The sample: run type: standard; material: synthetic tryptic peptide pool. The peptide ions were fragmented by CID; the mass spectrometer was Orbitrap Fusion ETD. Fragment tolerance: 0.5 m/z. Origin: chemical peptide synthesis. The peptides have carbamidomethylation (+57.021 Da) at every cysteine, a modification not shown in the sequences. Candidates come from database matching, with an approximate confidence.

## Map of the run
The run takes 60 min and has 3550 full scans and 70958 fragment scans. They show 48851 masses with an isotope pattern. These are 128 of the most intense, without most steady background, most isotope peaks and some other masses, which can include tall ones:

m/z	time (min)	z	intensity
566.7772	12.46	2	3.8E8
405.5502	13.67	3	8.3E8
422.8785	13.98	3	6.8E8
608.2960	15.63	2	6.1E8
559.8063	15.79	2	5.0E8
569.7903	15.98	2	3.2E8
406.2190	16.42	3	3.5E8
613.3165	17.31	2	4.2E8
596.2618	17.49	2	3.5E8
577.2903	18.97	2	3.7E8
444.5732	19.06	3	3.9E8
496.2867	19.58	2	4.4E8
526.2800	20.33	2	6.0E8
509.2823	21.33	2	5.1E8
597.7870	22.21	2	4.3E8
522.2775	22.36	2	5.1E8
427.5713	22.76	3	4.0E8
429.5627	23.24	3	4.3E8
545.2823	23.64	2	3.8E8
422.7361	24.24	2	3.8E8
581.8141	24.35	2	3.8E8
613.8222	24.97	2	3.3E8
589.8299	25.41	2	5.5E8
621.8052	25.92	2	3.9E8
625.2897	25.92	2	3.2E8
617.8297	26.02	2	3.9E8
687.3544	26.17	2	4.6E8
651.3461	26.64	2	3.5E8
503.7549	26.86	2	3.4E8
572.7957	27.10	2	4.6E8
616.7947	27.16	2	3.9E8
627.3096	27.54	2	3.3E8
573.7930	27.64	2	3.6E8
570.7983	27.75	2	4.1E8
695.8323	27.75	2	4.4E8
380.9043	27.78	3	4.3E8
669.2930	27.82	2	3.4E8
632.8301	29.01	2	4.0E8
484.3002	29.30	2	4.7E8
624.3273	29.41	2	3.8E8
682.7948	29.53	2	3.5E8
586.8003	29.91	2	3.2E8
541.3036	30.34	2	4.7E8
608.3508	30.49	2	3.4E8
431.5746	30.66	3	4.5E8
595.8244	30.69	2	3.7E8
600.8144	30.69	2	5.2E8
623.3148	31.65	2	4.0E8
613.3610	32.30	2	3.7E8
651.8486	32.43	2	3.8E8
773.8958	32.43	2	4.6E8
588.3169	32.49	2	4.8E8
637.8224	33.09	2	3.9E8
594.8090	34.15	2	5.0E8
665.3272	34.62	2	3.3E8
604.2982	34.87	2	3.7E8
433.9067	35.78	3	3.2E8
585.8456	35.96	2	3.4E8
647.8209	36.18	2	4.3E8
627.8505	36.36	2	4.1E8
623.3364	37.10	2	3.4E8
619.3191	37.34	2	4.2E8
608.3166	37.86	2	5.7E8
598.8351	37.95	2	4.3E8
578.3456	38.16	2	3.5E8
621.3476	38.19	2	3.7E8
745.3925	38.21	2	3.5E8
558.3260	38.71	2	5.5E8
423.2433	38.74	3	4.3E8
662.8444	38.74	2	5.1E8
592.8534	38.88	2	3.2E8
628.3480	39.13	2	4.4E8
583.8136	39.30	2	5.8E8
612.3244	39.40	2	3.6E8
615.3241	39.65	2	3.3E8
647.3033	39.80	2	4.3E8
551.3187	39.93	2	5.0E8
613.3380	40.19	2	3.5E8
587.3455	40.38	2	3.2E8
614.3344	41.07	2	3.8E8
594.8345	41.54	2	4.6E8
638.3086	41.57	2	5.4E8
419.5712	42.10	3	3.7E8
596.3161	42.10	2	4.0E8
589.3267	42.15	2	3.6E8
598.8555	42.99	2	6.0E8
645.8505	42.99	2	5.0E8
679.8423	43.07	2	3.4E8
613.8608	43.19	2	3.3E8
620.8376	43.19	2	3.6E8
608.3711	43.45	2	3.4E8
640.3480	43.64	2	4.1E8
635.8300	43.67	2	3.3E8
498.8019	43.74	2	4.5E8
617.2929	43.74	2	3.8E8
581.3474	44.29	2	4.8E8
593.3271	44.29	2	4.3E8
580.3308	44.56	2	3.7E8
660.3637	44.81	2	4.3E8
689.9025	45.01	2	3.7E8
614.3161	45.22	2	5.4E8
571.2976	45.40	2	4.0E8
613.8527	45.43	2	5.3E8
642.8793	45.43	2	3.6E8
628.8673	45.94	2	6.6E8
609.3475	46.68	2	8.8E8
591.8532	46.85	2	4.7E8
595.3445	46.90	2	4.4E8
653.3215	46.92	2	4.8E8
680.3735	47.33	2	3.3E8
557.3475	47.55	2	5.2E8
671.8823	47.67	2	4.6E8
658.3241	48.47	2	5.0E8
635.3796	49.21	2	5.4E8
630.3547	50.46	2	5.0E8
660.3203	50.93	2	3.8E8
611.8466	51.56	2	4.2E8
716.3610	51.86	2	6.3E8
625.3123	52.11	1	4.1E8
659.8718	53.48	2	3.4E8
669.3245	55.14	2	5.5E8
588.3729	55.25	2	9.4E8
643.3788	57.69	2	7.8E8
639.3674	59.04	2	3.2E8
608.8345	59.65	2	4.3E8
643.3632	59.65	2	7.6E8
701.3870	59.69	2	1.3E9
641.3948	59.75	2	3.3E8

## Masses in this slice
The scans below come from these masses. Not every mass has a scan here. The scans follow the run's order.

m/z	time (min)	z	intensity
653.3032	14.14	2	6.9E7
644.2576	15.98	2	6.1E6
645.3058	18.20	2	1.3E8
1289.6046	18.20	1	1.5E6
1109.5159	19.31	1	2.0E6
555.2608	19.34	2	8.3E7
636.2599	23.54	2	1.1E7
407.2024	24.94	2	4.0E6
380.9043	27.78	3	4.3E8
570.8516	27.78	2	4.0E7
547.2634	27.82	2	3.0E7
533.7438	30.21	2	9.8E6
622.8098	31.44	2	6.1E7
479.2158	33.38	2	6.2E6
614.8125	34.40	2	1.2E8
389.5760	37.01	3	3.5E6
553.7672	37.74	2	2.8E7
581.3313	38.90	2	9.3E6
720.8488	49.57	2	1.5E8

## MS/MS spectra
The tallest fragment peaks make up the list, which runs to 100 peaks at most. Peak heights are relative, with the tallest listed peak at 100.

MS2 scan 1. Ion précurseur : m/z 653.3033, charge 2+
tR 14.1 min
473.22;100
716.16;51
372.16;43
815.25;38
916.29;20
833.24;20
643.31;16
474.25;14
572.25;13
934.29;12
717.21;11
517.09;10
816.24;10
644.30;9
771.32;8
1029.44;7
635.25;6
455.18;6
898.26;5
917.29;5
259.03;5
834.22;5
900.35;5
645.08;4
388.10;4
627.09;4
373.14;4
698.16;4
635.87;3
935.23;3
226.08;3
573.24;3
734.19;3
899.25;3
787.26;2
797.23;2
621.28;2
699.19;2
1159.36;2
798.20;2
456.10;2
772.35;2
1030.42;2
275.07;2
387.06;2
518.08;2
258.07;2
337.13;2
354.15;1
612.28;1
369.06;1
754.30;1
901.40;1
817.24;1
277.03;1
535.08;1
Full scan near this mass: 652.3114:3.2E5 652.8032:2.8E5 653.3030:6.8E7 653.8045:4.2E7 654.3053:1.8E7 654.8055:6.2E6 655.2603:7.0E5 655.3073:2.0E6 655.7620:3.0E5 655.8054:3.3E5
Match: EM[Oxidation]EEQAVTPQK
Match probability: 99%
Peak assignments: 473.22 -> y4, 716.16 -> b6-18, 372.16 -> y3, 815.25 -> b7-18, 916.29 -> b8-18, 833.24 -> b7, 643.31 -> y6, 474.25 -> y4 13C, 572.25 -> y5, 934.29 -> b8, 517.09 -> b4-18, 771.32 -> y7, 1029.44 -> y9, 635.25 -> a5, 455.18 -> y4-18, 259.03 -> b2-18, 834.22 -> b7 13C, 900.35 -> y8, 388.10 -> b3-18, 373.14 -> y3 13C, 935.23 -> b8 13C, 573.24 -> y5 13C, 734.19 -> b6, 772.35 -> y7 13C, 1030.42 -> y9 13C, 275.07 -> y2, 518.08 -> b4-18 13C, 901.40 -> y8 13C, 277.03 -> b2, 535.08 -> b4

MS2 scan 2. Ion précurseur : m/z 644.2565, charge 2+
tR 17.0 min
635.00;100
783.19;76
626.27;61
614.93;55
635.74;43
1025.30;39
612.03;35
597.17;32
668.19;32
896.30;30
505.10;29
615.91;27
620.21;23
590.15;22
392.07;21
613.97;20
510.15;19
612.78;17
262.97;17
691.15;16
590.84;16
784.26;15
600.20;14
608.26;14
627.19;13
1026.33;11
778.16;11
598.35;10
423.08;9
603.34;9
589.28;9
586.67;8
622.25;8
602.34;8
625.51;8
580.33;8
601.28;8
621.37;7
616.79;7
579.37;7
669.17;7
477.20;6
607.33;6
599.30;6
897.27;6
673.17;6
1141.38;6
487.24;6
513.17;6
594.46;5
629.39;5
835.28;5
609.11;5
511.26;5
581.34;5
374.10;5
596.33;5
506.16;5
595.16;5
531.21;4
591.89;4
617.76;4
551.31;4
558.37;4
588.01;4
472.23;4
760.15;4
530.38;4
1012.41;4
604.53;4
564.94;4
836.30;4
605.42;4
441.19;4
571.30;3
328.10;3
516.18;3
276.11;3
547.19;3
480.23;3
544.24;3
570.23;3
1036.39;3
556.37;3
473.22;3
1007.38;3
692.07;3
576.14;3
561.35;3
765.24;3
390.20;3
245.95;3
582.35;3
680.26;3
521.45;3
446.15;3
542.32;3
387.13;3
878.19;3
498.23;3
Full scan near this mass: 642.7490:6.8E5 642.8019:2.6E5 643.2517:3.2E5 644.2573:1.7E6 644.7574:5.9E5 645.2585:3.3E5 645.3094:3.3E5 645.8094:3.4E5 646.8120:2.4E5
Match: DM[Oxidation]ELDASSM[Oxidation]EK
Match probability: 99%
Peak assignments: 635.00 -> parent-18^2+, 783.19 -> y7, 1025.30 -> y9, 597.17 -> y5, 668.19 -> y6, 896.30 -> y8, 505.10 -> b4, 620.21 -> b5, 392.07 -> b3, 510.15 -> y4, 262.97 -> b2, 691.15 -> b6, 784.26 -> y7 13C, 1026.33 -> y9 13C, 778.16 -> b7, 598.35 -> y5 13C, 423.08 -> y3, 586.67 -> y10^2+, 621.37 -> b5 13C, 669.17 -> y6 13C, 477.20 -> a4, 897.27 -> y8 13C, 673.17 -> b6-18, 1141.38 -> b10, 511.26 -> y4 13C, 374.10 -> b3-18, 506.16 -> b4 13C, 760.15 -> b7-18, 1012.41 -> b9, 276.11 -> y2, 1007.38 -> y9-18, 692.07 -> b6 13C, 765.24 -> y7-18

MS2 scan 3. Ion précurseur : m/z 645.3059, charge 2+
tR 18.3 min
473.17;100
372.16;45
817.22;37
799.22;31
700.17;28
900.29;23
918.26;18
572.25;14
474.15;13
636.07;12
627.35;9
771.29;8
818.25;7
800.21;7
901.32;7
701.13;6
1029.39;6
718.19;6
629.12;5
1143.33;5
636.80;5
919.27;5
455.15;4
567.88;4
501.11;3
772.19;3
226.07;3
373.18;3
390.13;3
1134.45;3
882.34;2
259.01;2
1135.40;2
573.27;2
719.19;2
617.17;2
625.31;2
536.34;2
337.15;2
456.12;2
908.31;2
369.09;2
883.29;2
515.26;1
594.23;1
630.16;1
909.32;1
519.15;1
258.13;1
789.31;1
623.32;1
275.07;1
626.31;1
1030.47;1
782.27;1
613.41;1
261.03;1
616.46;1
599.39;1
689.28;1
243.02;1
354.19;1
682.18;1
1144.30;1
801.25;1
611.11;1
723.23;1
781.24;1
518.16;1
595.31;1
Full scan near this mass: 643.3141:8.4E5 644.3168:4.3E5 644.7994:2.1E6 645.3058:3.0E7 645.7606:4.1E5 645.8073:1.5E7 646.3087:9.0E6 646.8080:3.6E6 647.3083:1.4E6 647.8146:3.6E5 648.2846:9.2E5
Against scan 1, this peptide measures about 15.99 Da lighter. Recurring here: that scan's y3, y4, y5, y7 and y9. Shifted by that mass: that scan's b6 to 718.19, b7 to 817.22, b8 to 918.26.
Match: EMEEQAVTPQK
Match probability: 99%
Peak assignments: 473.17 -> y4, 372.16 -> y3, 817.22 -> b7, 799.22 -> b7-18, 700.17 -> b6-18, 900.29 -> y8 or b8-18, 918.26 -> b8, 572.25 -> y5, 474.15 -> y4 13C, 636.07 -> parent-18^2+, 771.29 -> y7, 818.25 -> b7 13C, 1029.39 -> y9, 718.19 -> b6, 629.12 -> b5-18, 919.27 -> b8 13C, 455.15 -> y4-18, 501.11 -> b4-18, 772.19 -> y7 13C, 373.18 -> y3 13C, 390.13 -> b3, 882.34 -> y8-18, 573.27 -> y5 13C, 719.19 -> b6 13C, 1030.47 -> y9 13C

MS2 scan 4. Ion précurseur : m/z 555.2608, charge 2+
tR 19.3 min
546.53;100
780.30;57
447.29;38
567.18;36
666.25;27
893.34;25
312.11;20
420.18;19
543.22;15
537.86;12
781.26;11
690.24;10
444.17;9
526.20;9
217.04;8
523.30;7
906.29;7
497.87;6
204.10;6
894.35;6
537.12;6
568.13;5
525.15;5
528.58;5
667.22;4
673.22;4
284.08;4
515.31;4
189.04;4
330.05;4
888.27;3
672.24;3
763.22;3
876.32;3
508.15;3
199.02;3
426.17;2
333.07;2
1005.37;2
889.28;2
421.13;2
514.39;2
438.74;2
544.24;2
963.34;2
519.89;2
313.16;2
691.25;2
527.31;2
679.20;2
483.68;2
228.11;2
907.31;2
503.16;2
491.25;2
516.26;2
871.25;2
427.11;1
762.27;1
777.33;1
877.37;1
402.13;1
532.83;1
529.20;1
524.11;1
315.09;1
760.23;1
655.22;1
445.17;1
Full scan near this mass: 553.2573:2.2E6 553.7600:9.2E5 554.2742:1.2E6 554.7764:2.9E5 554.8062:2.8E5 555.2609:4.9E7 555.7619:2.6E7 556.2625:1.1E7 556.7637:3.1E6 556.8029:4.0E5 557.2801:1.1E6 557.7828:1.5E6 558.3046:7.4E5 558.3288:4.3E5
Match: DTLNVM[Oxidation]SEGK
Match probability: 99%
Peak assignments: 546.53 -> parent-18^2+, 780.30 -> y7, 447.29 -> y8^2+, 567.18 -> y5, 666.25 -> y6, 893.34 -> y8, 312.11 -> b3-18, 420.18 -> y4, 543.22 -> b5, 781.26 -> y7 13C, 690.24 -> b6, 444.17 -> b4, 526.20 -> b5-17, 217.04 -> b2, 906.29 -> b8, 497.87 -> y9^2+, 204.10 -> y2, 894.35 -> y8 13C, 568.13 -> y5 13C, 525.15 -> b5-18, 667.22 -> y6 13C, 673.22 -> b6-17, 284.08 -> y5^2+, 189.04 -> a2, 330.05 -> b3, 888.27 -> b8-18, 672.24 -> b6-18, 763.22 -> y7-17, 876.32 -> y8-17, 199.02 -> b2-18, 426.17 -> b4-18, 333.07 -> y3, 421.13 -> y4 13C, 544.24 -> b5 13C, 963.34 -> b9, 691.25 -> b6 13C, 527.31 -> b5-17 13C, 907.31 -> b8 13C, 777.33 -> b7, 877.37 -> y8-17 13C, 445.17 -> b4 13C

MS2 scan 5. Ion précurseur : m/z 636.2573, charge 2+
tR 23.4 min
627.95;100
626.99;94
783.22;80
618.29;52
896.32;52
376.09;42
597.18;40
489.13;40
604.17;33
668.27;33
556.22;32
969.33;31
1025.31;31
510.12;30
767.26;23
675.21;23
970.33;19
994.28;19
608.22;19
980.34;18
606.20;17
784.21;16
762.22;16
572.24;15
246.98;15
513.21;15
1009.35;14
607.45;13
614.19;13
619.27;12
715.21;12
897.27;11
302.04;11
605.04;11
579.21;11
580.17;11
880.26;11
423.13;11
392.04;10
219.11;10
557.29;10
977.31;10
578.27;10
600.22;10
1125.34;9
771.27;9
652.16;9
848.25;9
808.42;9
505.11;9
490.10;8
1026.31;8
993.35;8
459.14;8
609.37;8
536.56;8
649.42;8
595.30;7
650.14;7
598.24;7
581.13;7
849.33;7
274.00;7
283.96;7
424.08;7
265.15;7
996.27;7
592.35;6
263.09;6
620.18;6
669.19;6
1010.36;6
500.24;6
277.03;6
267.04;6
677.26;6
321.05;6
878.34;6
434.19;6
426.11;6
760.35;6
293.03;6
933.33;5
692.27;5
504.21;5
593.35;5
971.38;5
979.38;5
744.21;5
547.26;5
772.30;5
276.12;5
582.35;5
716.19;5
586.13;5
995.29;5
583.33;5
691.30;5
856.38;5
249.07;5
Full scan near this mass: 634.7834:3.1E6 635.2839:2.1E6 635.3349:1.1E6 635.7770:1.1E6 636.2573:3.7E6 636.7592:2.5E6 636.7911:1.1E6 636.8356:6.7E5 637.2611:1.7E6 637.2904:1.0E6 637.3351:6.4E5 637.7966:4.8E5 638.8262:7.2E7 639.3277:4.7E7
Against scan 2, the neutral mass is about 16.00 Da lighter. The peaks in common include that scan's y2, y3, y4, y5, y6, y7, y8 and y9. Shifted by that mass: scan 2's b2 to 246.98, b3 to 376.09, b4 to 489.13, b5 to 604.17, b6 to 675.21.
Match: DMELDASSM[Oxidation]EK
Match probability: 99%
Peak assignments: 626.99 -> parent-18^2+, 783.22 -> y7, 896.32 -> y8, 376.09 -> b3, 597.18 -> y5, 489.13 -> b4, 604.17 -> b5, 668.27 -> y6, 1025.31 -> y9, 510.12 -> y4, 675.21 -> b6, 784.21 -> y7 13C, 762.22 -> b7, 246.98 -> b2, 513.21 -> y9^2+, 897.27 -> y8 13C, 605.04 -> b5 13C, 579.21 -> y5-18 or y10^2+, 423.13 -> y3, 392.04 -> y7^2+, 219.11 -> a2, 1125.34 -> b10, 490.10 -> b4 13C, 1026.31 -> y9 13C, 650.14 -> y6-18, 598.24 -> y5 13C, 996.27 -> b9, 669.19 -> y6 13C, 878.34 -> y8-18, 744.21 -> b7-18, 276.12 -> y2, 586.13 -> b5-18

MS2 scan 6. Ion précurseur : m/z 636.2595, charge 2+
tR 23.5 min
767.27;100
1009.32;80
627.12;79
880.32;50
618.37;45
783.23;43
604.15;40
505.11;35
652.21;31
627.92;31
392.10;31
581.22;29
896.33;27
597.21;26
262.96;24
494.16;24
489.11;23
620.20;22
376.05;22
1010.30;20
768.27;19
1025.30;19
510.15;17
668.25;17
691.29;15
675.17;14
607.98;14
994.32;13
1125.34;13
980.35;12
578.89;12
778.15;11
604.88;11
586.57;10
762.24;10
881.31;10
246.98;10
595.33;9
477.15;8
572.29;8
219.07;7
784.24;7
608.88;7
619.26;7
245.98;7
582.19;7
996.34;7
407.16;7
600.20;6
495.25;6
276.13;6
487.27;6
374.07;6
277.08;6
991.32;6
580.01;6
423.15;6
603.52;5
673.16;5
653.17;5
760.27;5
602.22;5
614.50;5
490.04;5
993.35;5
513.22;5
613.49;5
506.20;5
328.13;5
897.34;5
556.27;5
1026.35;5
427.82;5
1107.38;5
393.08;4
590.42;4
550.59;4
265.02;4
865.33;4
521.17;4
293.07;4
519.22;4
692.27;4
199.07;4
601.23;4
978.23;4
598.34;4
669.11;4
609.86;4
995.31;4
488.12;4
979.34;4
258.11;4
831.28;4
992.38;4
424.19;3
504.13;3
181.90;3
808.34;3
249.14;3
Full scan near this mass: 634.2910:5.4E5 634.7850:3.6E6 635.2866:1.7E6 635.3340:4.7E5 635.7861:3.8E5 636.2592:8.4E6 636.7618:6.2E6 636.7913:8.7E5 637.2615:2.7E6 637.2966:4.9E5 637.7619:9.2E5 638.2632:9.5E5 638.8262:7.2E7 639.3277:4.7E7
The same precursor as scan 5 and at about the same time. A modification may sit on another residue here, which would move the fragments between the two sites. The peaks in common include scan 5's b9, b10 and y2.
Match: DM[Oxidation]ELDASSMEK
Match probability: 99%
Peak assignments: 767.27 -> y7, 1009.32 -> y9, 627.12 -> parent-18^2+, 880.32 -> y8, 505.11 -> b4, 652.21 -> y6, 392.10 -> b3, 581.22 -> y5, 262.96 -> b2, 494.16 -> y4, 620.20 -> b5, 1010.30 -> y9 13C, 768.27 -> y7 13C, 691.29 -> b6, 1125.34 -> b10, 578.89 -> y10^2+, 778.15 -> b7, 881.31 -> y8 13C, 582.19 -> y5 13C, 996.34 -> b9, 407.16 -> y3, 495.25 -> y4 13C, 276.13 -> y2, 374.07 -> b3-18, 991.32 -> y9-18, 673.16 -> b6-18, 653.17 -> y6 13C, 760.27 -> b7-18, 602.22 -> b5-18, 506.20 -> b4 13C, 1107.38 -> b10-18, 393.08 -> b3 13C, 865.33 -> b8, 692.27 -> b6 13C, 978.23 -> b9-18, 258.11 -> y2-18

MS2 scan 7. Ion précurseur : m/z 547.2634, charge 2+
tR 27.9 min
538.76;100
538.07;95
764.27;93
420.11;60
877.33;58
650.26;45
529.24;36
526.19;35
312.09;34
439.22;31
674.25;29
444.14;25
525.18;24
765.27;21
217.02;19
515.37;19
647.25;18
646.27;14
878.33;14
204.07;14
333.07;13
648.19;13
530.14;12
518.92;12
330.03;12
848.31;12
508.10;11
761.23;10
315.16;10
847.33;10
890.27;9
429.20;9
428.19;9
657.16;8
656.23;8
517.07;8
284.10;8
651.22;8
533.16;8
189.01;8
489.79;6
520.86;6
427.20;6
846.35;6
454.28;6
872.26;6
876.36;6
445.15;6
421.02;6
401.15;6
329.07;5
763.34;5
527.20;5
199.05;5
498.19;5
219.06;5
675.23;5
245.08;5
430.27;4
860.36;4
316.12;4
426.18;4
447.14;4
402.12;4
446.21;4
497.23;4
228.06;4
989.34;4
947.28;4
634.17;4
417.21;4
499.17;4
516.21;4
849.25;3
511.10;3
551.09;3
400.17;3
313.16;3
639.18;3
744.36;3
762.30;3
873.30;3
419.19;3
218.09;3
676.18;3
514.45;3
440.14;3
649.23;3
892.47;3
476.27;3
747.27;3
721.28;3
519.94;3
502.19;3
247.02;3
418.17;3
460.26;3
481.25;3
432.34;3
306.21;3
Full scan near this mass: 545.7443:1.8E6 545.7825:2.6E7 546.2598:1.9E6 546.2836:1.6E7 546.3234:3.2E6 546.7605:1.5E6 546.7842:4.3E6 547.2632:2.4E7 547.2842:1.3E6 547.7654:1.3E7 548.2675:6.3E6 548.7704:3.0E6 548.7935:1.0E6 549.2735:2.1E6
Against scan 4, the neutral mass is about 15.99 Da lighter. Shared peaks include scan 4's b2, b3, b4, y2, y3 and y4. Shifted by that mass: that scan's b6 to 674.25, b7 to 761.23, b8 to 890.27, b9 to 947.28, y5 to 551.09.
Match: DTLNVMSEGK
Match probability: 99%
Peak assignments: 538.07 -> parent-18^2+, 764.27 -> y7, 420.11 -> y4, 877.33 -> y8, 650.26 -> y6, 526.19 -> b5-17, 312.09 -> b3-18, 439.22 -> y8^2+, 674.25 -> b6, 444.14 -> b4, 525.18 -> b5-18, 765.27 -> y7 13C, 217.02 -> b2, 646.27 -> a6, 878.33 -> y8 13C, 204.07 -> y2, 333.07 -> y3, 330.03 -> b3, 761.23 -> b7, 315.16 -> y3-18, 890.27 -> b8, 657.16 -> b6-17, 656.23 -> b6-18, 651.22 -> y6 13C, 533.16 -> y5-18, 189.01 -> a2, 427.20 -> b4-17, 872.26 -> b8-18, 445.15 -> b4 13C, 421.02 -> y4 13C, 527.20 -> b5-17 13C, 199.05 -> b2-18, 675.23 -> b6 13C, 860.36 -> y8-17, 426.18 -> b4-18, 947.28 -> b9, 551.09 -> y5, 762.30 -> b7 13C, 747.27 -> y7-17

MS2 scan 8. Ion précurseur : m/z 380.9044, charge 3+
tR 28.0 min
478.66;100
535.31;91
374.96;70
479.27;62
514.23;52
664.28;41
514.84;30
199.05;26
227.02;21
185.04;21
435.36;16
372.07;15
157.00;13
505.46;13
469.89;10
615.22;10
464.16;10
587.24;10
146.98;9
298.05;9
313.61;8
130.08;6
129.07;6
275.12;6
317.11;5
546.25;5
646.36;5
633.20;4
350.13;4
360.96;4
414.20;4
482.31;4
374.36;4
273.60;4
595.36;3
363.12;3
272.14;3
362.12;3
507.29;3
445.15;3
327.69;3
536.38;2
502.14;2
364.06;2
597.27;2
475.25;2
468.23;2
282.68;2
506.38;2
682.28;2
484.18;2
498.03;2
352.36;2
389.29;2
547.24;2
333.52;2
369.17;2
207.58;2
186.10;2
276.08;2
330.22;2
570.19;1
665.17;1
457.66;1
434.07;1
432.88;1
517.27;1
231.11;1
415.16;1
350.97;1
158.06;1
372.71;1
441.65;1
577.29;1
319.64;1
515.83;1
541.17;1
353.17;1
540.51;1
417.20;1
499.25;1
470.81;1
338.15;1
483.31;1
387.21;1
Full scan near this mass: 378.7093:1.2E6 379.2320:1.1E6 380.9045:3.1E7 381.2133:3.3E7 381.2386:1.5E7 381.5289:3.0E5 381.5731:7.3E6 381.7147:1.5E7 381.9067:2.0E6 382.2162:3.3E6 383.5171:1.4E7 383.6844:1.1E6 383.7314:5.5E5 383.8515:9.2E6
Match: LASPLLAAEKK
Match probability: 99%
Peak assignments: 478.66 -> y9^2+, 374.96 -> parent-18^3+, 514.23 -> y10^2+, 185.04 -> b2, 435.36 -> y8^2+, 157.00 -> a2, 505.46 -> y10-18^2+, 469.89 -> y9-18^2+, 464.16 -> b5-18, 146.98 -> y1, 298.05 -> b6^2+, 130.08 -> y1-17, 275.12 -> y2, 546.25 -> y5, 482.31 -> b5, 273.60 -> y5^2+, 595.36 -> b6, 272.14 -> b3, 547.24 -> y5 13C, 483.31 -> b5 13C

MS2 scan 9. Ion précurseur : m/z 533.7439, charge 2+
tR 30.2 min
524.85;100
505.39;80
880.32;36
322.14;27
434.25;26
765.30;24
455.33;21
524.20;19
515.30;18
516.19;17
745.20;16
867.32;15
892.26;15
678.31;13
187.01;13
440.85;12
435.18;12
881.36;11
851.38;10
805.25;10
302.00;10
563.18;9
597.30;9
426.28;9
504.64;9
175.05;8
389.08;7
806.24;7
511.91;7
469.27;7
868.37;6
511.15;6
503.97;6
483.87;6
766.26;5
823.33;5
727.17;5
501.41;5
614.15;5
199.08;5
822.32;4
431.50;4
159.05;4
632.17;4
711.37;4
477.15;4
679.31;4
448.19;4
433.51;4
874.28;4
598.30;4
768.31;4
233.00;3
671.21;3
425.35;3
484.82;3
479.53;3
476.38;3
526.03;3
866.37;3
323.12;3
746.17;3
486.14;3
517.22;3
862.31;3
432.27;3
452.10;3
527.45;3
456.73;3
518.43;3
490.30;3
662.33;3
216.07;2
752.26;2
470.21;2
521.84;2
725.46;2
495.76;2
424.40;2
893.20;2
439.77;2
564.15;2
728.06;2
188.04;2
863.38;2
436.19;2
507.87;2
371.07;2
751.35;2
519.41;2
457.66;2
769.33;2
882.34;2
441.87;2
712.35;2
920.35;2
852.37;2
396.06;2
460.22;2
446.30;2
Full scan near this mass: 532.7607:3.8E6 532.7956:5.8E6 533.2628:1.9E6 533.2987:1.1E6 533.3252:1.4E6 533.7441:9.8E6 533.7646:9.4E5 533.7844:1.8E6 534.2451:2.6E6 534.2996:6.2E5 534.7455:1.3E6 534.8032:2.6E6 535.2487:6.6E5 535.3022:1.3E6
Match: DADSDQLFR
Match probability: 99%
Peak assignments: 524.85 -> parent-18^2+, 880.32 -> y7, 322.14 -> y2, 765.30 -> y6, 745.20 -> b7, 892.26 -> b8, 678.31 -> y5, 187.01 -> b2, 440.85 -> y7^2+, 435.18 -> y3, 881.36 -> y7 13C, 302.00 -> b3, 563.18 -> y4, 175.05 -> y1, 389.08 -> b4, 766.26 -> y6 13C, 727.17 -> b7-18, 614.15 -> b6-18, 159.05 -> a2, 632.17 -> b6, 679.31 -> y5 13C, 874.28 -> b8-18, 746.17 -> b7 13C, 486.14 -> b5-18, 862.31 -> y7-18, 893.20 -> b8 13C, 564.15 -> y4 13C, 728.06 -> b7-18 13C, 436.19 -> y3 13C, 371.07 -> b4-18

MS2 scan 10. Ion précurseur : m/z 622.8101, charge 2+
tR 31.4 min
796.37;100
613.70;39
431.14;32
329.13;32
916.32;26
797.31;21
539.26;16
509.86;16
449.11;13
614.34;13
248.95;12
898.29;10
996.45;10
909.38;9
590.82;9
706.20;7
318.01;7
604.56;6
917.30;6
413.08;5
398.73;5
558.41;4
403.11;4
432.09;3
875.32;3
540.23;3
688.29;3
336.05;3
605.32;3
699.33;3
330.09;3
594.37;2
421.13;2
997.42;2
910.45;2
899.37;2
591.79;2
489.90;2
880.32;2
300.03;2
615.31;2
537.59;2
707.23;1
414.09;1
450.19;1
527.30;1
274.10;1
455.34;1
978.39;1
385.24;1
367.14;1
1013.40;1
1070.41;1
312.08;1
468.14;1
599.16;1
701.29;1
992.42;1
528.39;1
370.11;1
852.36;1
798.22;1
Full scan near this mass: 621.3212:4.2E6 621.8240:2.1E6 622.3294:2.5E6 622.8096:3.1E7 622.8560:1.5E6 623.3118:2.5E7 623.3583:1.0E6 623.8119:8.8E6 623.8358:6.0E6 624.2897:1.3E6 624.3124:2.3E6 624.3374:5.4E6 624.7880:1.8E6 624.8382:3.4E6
Match: M[Oxidation]TSLPCPLPGR
Match probability: 99%
Peak assignments: 796.37 -> y7, 613.70 -> parent-18^2+, 431.14 -> b4-18, 329.13 -> y3, 916.32 -> b8, 797.31 -> y7 13C, 539.26 -> y5, 449.11 -> b4, 248.95 -> b2, 898.29 -> b8-18, 996.45 -> y9, 909.38 -> y8, 706.20 -> b6, 318.01 -> b3-18, 917.30 -> b8 13C, 398.73 -> y7^2+, 540.23 -> y5 13C, 688.29 -> b6-18, 336.05 -> b3, 699.33 -> y6, 421.13 -> a4, 997.42 -> y9 13C, 910.45 -> y8 13C, 707.23 -> b6 13C, 450.19 -> b4 13C, 1013.40 -> b9

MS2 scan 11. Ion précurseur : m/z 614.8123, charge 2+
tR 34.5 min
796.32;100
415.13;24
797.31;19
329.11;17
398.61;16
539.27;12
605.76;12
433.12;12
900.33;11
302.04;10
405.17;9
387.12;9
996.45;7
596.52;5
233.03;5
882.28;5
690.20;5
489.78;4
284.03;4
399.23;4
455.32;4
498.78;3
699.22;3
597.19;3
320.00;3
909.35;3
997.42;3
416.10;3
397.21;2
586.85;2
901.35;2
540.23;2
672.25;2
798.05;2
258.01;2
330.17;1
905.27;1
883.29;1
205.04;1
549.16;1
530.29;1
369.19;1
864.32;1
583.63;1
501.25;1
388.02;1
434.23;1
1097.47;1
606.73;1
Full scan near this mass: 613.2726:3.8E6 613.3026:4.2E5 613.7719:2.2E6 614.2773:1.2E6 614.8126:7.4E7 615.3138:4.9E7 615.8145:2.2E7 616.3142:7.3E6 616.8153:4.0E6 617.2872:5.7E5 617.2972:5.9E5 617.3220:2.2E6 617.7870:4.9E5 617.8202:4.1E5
Compared with scan 10, this peptide measures about 16.00 Da lighter. The peaks in common include that scan's y3, y5, y6, y7, y7^2+, y8 and y9. Moved by the same mass: scan 10's b2 to 233.03, b3 to 320.00, b4 to 433.12, b6 to 690.20, b8 to 900.33.
Match: MTSLPCPLPGR
Match probability: 99%
Peak assignments: 796.32 -> y7, 415.13 -> b4-18, 797.31 -> y7 13C, 329.11 -> y3, 398.61 -> y7^2+, 539.27 -> y5, 605.76 -> parent-18^2+, 433.12 -> b4, 900.33 -> b8, 302.04 -> b3-18, 405.17 -> a4, 996.45 -> y9, 233.03 -> b2, 882.28 -> b8-18, 690.20 -> b6, 489.78 -> y9-18^2+, 455.32 -> y8^2+, 498.78 -> y9^2+, 699.22 -> y6, 320.00 -> b3, 909.35 -> y8, 997.42 -> b9, 901.35 -> b8 13C, 540.23 -> y5 13C, 672.25 -> b6-18, 883.29 -> b8-18 13C, 205.04 -> a2, 434.23 -> b4 13C

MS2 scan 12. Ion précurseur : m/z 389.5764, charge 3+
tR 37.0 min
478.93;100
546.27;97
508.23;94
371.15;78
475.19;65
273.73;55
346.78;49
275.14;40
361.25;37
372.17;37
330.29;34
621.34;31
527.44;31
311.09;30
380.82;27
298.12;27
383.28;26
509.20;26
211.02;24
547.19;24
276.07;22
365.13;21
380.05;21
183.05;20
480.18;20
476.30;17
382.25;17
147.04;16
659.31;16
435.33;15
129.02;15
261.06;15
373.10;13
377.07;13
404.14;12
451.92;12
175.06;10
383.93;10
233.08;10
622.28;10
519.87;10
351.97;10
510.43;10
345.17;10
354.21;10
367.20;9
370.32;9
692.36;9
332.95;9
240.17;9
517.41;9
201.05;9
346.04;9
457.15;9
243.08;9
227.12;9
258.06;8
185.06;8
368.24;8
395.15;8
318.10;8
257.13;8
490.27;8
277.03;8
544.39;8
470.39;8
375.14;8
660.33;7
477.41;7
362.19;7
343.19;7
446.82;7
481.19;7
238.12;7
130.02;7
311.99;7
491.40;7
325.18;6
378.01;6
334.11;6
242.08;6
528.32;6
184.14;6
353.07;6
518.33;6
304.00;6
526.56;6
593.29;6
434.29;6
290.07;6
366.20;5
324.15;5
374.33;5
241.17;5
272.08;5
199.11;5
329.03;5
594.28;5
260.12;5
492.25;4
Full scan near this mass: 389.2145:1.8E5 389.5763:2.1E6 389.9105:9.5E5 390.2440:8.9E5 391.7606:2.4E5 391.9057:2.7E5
Relative to scan 8, the neutral mass is about 26.02 Da heavier. The peaks in common include that scan's y1, y2, y5, y5^2+, y8^2+ and y9^2+. Shifted by that mass: scan 8's b2 to 211.02, b3 to 298.12, b5 to 508.23, b6 to 621.34.
Match: [Delta:H(2)C(2)]-LASPLLAAEKK
Match probability: 80%
Peak assignments: 478.93 -> y9^2+, 546.27 -> y5, 508.23 -> b5, 475.19 -> y4, 273.73 -> y5^2+, 346.78 -> b7^2+, 275.14 -> y2, 330.29 -> y6^2+, 621.34 -> b6, 298.12 -> b3, 509.20 -> b5 13C, 211.02 -> b2, 547.19 -> y5 13C, 183.05 -> a2 or y5^3+, 476.30 -> y4 13C, 382.25 -> b8^2+, 147.04 -> y1, 659.31 -> y6, 435.33 -> y8^2+, 129.02 -> y1-18, 404.14 -> y3, 622.28 -> b6 13C, 367.20 -> a4, 692.36 -> b7, 395.15 -> b4, 257.13 -> y2-18, 490.27 -> b5-18, 660.33 -> y6 13C

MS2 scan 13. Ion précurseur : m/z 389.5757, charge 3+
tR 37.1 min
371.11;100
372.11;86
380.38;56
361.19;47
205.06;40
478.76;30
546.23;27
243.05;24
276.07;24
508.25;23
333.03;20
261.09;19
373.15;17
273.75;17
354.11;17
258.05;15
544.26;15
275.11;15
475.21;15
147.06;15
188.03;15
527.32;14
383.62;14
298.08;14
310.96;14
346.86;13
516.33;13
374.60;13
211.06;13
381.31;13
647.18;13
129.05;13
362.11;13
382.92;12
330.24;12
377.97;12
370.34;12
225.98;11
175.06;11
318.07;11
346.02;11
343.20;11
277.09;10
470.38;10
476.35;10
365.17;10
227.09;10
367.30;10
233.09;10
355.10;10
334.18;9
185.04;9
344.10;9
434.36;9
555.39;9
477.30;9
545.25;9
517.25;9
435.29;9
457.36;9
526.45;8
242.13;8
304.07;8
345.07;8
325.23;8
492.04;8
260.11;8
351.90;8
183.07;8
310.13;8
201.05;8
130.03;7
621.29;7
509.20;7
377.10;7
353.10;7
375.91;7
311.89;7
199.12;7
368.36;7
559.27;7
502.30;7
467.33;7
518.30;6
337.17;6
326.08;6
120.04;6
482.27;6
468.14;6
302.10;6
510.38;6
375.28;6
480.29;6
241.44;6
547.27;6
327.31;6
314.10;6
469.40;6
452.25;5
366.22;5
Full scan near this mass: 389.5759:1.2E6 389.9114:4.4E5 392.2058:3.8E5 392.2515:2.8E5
Against scan 8, this peptide measures about 26.01 Da heavier. Recurring here: that scan's y1, y2, y5, y5^2+ and y9^2+. Shifted by that mass: scan 8's b2 to 211.06, b3 to 298.08, b5 to 508.25, b6 to 621.29.
Match: [Delta:H(2)C(2)]-LASPLLAAEKK
Match probability: 65%
Peak assignments: 478.76 -> y9^2+, 546.23 -> y5, 508.25 -> b5, 273.75 -> y5^2+, 275.11 -> y2, 475.21 -> y4, 147.06 -> y1, 298.08 -> b3, 346.86 -> b7^2+, 211.06 -> b2, 129.05 -> y1-18, 330.24 -> y6^2+, 183.07 -> a2, 621.29 -> b6, 509.20 -> b5 13C, 377.10 -> b4-18, 547.27 -> y5 13C

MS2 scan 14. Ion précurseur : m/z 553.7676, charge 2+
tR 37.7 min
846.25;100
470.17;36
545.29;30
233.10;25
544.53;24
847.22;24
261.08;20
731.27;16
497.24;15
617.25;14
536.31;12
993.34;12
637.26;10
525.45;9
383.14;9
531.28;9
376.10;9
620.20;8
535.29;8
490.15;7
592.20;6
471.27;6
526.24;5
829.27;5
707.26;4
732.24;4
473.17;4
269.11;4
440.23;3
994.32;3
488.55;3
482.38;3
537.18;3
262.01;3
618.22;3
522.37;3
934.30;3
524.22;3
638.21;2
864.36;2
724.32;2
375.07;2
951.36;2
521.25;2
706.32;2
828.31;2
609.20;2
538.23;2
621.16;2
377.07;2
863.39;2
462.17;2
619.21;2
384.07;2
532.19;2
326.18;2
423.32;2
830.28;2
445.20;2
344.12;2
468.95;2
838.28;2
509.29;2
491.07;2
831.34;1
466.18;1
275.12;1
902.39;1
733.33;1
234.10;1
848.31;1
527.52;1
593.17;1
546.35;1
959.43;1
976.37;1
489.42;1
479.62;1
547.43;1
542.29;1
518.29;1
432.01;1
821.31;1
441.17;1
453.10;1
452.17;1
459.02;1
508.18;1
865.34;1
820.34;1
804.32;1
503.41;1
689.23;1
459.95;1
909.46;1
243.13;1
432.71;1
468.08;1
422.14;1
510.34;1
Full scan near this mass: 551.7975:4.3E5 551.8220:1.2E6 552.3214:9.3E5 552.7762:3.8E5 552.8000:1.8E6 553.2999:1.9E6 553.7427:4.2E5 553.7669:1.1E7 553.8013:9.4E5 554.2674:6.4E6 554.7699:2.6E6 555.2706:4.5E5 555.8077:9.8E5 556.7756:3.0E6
Match: IFDNFSNLH
Match probability: 99%
Peak assignments: 846.25 -> y7, 470.17 -> y4, 233.10 -> a2, 544.53 -> parent-18^2+, 847.22 -> y7 13C, 261.08 -> b2, 731.27 -> y6, 497.24 -> y8^2+, 617.25 -> y5, 993.34 -> y8, 637.26 -> b5, 383.14 -> y3, 376.10 -> b3, 620.20 -> b5-17, 490.15 -> b4, 471.27 -> y4 13C, 829.27 -> y7-17, 707.26 -> b6-17, 732.24 -> y6 13C, 473.17 -> b4-17, 269.11 -> y2, 994.32 -> y8 13C, 618.22 -> y5 13C, 934.30 -> b8-17, 638.21 -> b5 13C, 724.32 -> b6, 951.36 -> b8, 706.32 -> b6-18, 828.31 -> y7-18, 609.20 -> a5, 621.16 -> b5-17 13C, 377.07 -> b3 13C, 384.07 -> y3 13C, 830.28 -> y7-17 13C, 491.07 -> b4 13C

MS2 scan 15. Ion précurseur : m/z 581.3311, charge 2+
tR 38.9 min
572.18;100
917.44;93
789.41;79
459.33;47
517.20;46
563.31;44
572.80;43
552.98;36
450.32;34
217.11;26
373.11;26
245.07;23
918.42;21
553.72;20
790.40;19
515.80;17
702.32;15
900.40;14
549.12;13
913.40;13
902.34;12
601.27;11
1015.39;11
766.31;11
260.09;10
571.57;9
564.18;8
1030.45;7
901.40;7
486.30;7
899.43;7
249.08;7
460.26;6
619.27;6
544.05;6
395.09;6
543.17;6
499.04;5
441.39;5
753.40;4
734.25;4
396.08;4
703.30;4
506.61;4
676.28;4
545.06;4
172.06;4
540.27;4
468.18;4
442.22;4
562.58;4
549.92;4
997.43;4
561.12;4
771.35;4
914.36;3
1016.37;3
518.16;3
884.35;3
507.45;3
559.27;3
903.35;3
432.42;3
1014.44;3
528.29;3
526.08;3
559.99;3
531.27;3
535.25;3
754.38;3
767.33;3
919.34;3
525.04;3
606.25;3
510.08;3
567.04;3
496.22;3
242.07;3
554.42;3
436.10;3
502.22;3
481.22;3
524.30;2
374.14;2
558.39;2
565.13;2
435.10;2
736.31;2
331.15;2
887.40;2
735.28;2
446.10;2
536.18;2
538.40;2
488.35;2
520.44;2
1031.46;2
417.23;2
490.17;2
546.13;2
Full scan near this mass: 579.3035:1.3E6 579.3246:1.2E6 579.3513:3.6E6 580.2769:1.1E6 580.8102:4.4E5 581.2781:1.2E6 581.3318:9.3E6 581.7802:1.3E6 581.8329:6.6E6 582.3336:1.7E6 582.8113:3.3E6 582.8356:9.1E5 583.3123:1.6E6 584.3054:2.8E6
Match: MLQSTDLILK
Match probability: 99%
Peak assignments: 572.18 -> parent-18^2+, 917.44 -> y8, 789.41 -> y7, 459.33 -> y8^2+, 450.32 -> y8-18^2+, 217.11 -> a2, 373.11 -> b3 or y3, 245.07 -> b2, 918.42 -> y8 13C, 790.40 -> y7 13C, 515.80 -> y9^2+, 702.32 -> y6, 900.40 -> y8-17, 902.34 -> b8, 601.27 -> y5, 1015.39 -> b9, 260.09 -> y2, 1030.45 -> y9, 901.40 -> y8-17 13C, 486.30 -> y4, 899.43 -> y8-18, 543.17 -> b5-18, 703.30 -> y6 13C, 676.28 -> b6, 997.43 -> b9-18, 561.12 -> b5, 1016.37 -> b9 13C, 884.35 -> b8-18, 903.35 -> b8 13C, 242.07 -> y2-18, 1031.46 -> y9 13C

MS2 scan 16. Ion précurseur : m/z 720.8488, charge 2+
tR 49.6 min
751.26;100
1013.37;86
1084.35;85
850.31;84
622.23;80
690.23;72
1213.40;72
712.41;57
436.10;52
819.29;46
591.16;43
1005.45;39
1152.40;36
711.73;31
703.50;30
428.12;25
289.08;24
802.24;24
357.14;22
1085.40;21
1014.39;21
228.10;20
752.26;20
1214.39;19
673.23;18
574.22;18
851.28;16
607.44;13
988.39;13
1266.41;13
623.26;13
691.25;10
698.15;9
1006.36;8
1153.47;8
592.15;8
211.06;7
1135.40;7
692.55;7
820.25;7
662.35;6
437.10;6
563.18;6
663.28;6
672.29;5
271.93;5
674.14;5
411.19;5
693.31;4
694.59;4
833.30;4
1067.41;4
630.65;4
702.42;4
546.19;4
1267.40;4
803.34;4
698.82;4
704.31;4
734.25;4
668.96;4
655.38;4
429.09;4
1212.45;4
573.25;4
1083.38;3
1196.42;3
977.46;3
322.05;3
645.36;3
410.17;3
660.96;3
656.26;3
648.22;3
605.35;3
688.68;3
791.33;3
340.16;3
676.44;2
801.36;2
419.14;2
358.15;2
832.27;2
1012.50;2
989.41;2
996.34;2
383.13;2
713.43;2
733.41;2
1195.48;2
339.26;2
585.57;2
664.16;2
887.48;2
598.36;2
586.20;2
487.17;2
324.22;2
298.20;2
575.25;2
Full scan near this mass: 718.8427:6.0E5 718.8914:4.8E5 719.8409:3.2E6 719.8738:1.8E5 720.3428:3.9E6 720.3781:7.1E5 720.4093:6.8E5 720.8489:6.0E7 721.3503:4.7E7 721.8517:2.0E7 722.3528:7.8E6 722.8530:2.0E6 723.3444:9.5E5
Match: NLEAYVEWFNR
Match probability: 99%
Peak assignments: 751.26 -> y5, 1013.37 -> y7, 1084.35 -> y8, 850.31 -> y6, 622.23 -> y4, 690.23 -> b6, 1213.40 -> y9, 436.10 -> y3, 819.29 -> b7, 591.16 -> b5, 1005.45 -> b8, 1152.40 -> b9, 711.73 -> parent-18^2+, 428.12 -> b4, 289.08 -> y2, 802.24 -> b7-17, 357.14 -> b3, 1085.40 -> y8 13C, 1014.39 -> y7 13C, 228.10 -> b2, 752.26 -> y5 13C, 1214.39 -> y9 13C, 673.23 -> b6-17, 574.22 -> b5-17, 851.28 -> y6 13C, 607.44 -> y9^2+, 988.39 -> b8-17, 1266.41 -> b10, 623.26 -> y4 13C, 691.25 -> b6 13C, 1006.36 -> b8 13C, 1153.47 -> b9 13C, 592.15 -> b5 13C, 211.06 -> b2-17, 1135.40 -> b9-17, 820.25 -> b7 13C, 437.10 -> y3 13C, 563.18 -> a5, 672.29 -> b6-18, 674.14 -> b6-17 13C, 411.19 -> b4-17, 833.30 -> y6-17, 1067.41 -> y8-17, 1267.40 -> b10 13C, 803.34 -> b7-17 13C, 734.25 -> y5-17, 429.09 -> b4 13C, 573.25 -> b5-18, 1196.42 -> y9-17, 410.17 -> b4-18, 791.33 -> a7, 340.16 -> b3-17, 801.36 -> b7-18, 419.14 -> y3-17, 358.15 -> b3 13C, 832.27 -> y6-18, 989.41 -> b8-17 13C, 996.34 -> y7-17, 1195.48 -> y9-18, 575.25 -> b5-17 13C

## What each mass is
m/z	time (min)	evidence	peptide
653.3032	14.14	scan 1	EM[Oxidation]EEQAVTPQK
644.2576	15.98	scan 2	DM[Oxidation]ELDASSM[Oxidation]EK
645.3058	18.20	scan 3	EMEEQAVTPQK
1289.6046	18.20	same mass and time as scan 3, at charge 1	EMEEQAVTPQK
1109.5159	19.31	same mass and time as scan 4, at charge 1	DTLNVM[Oxidation]SEGK
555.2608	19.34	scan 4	DTLNVM[Oxidation]SEGK
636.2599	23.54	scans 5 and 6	DM[Oxidation]ELDASSMEK
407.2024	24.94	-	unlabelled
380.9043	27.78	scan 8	LASPLLAAEKK
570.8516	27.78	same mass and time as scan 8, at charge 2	LASPLLAAEKK
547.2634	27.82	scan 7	DTLNVMSEGK
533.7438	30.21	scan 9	DADSDQLFR
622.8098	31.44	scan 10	M[Oxidation]TSLPCPLPGR
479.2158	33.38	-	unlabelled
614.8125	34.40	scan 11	MTSLPCPLPGR
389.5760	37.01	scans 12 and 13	[Delta:H(2)C(2)]-LASPLLAAEKK (uncertain)
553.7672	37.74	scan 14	IFDNFSNLH
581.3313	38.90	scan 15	MLQSTDLILK
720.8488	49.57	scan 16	NLEAYVEWFNR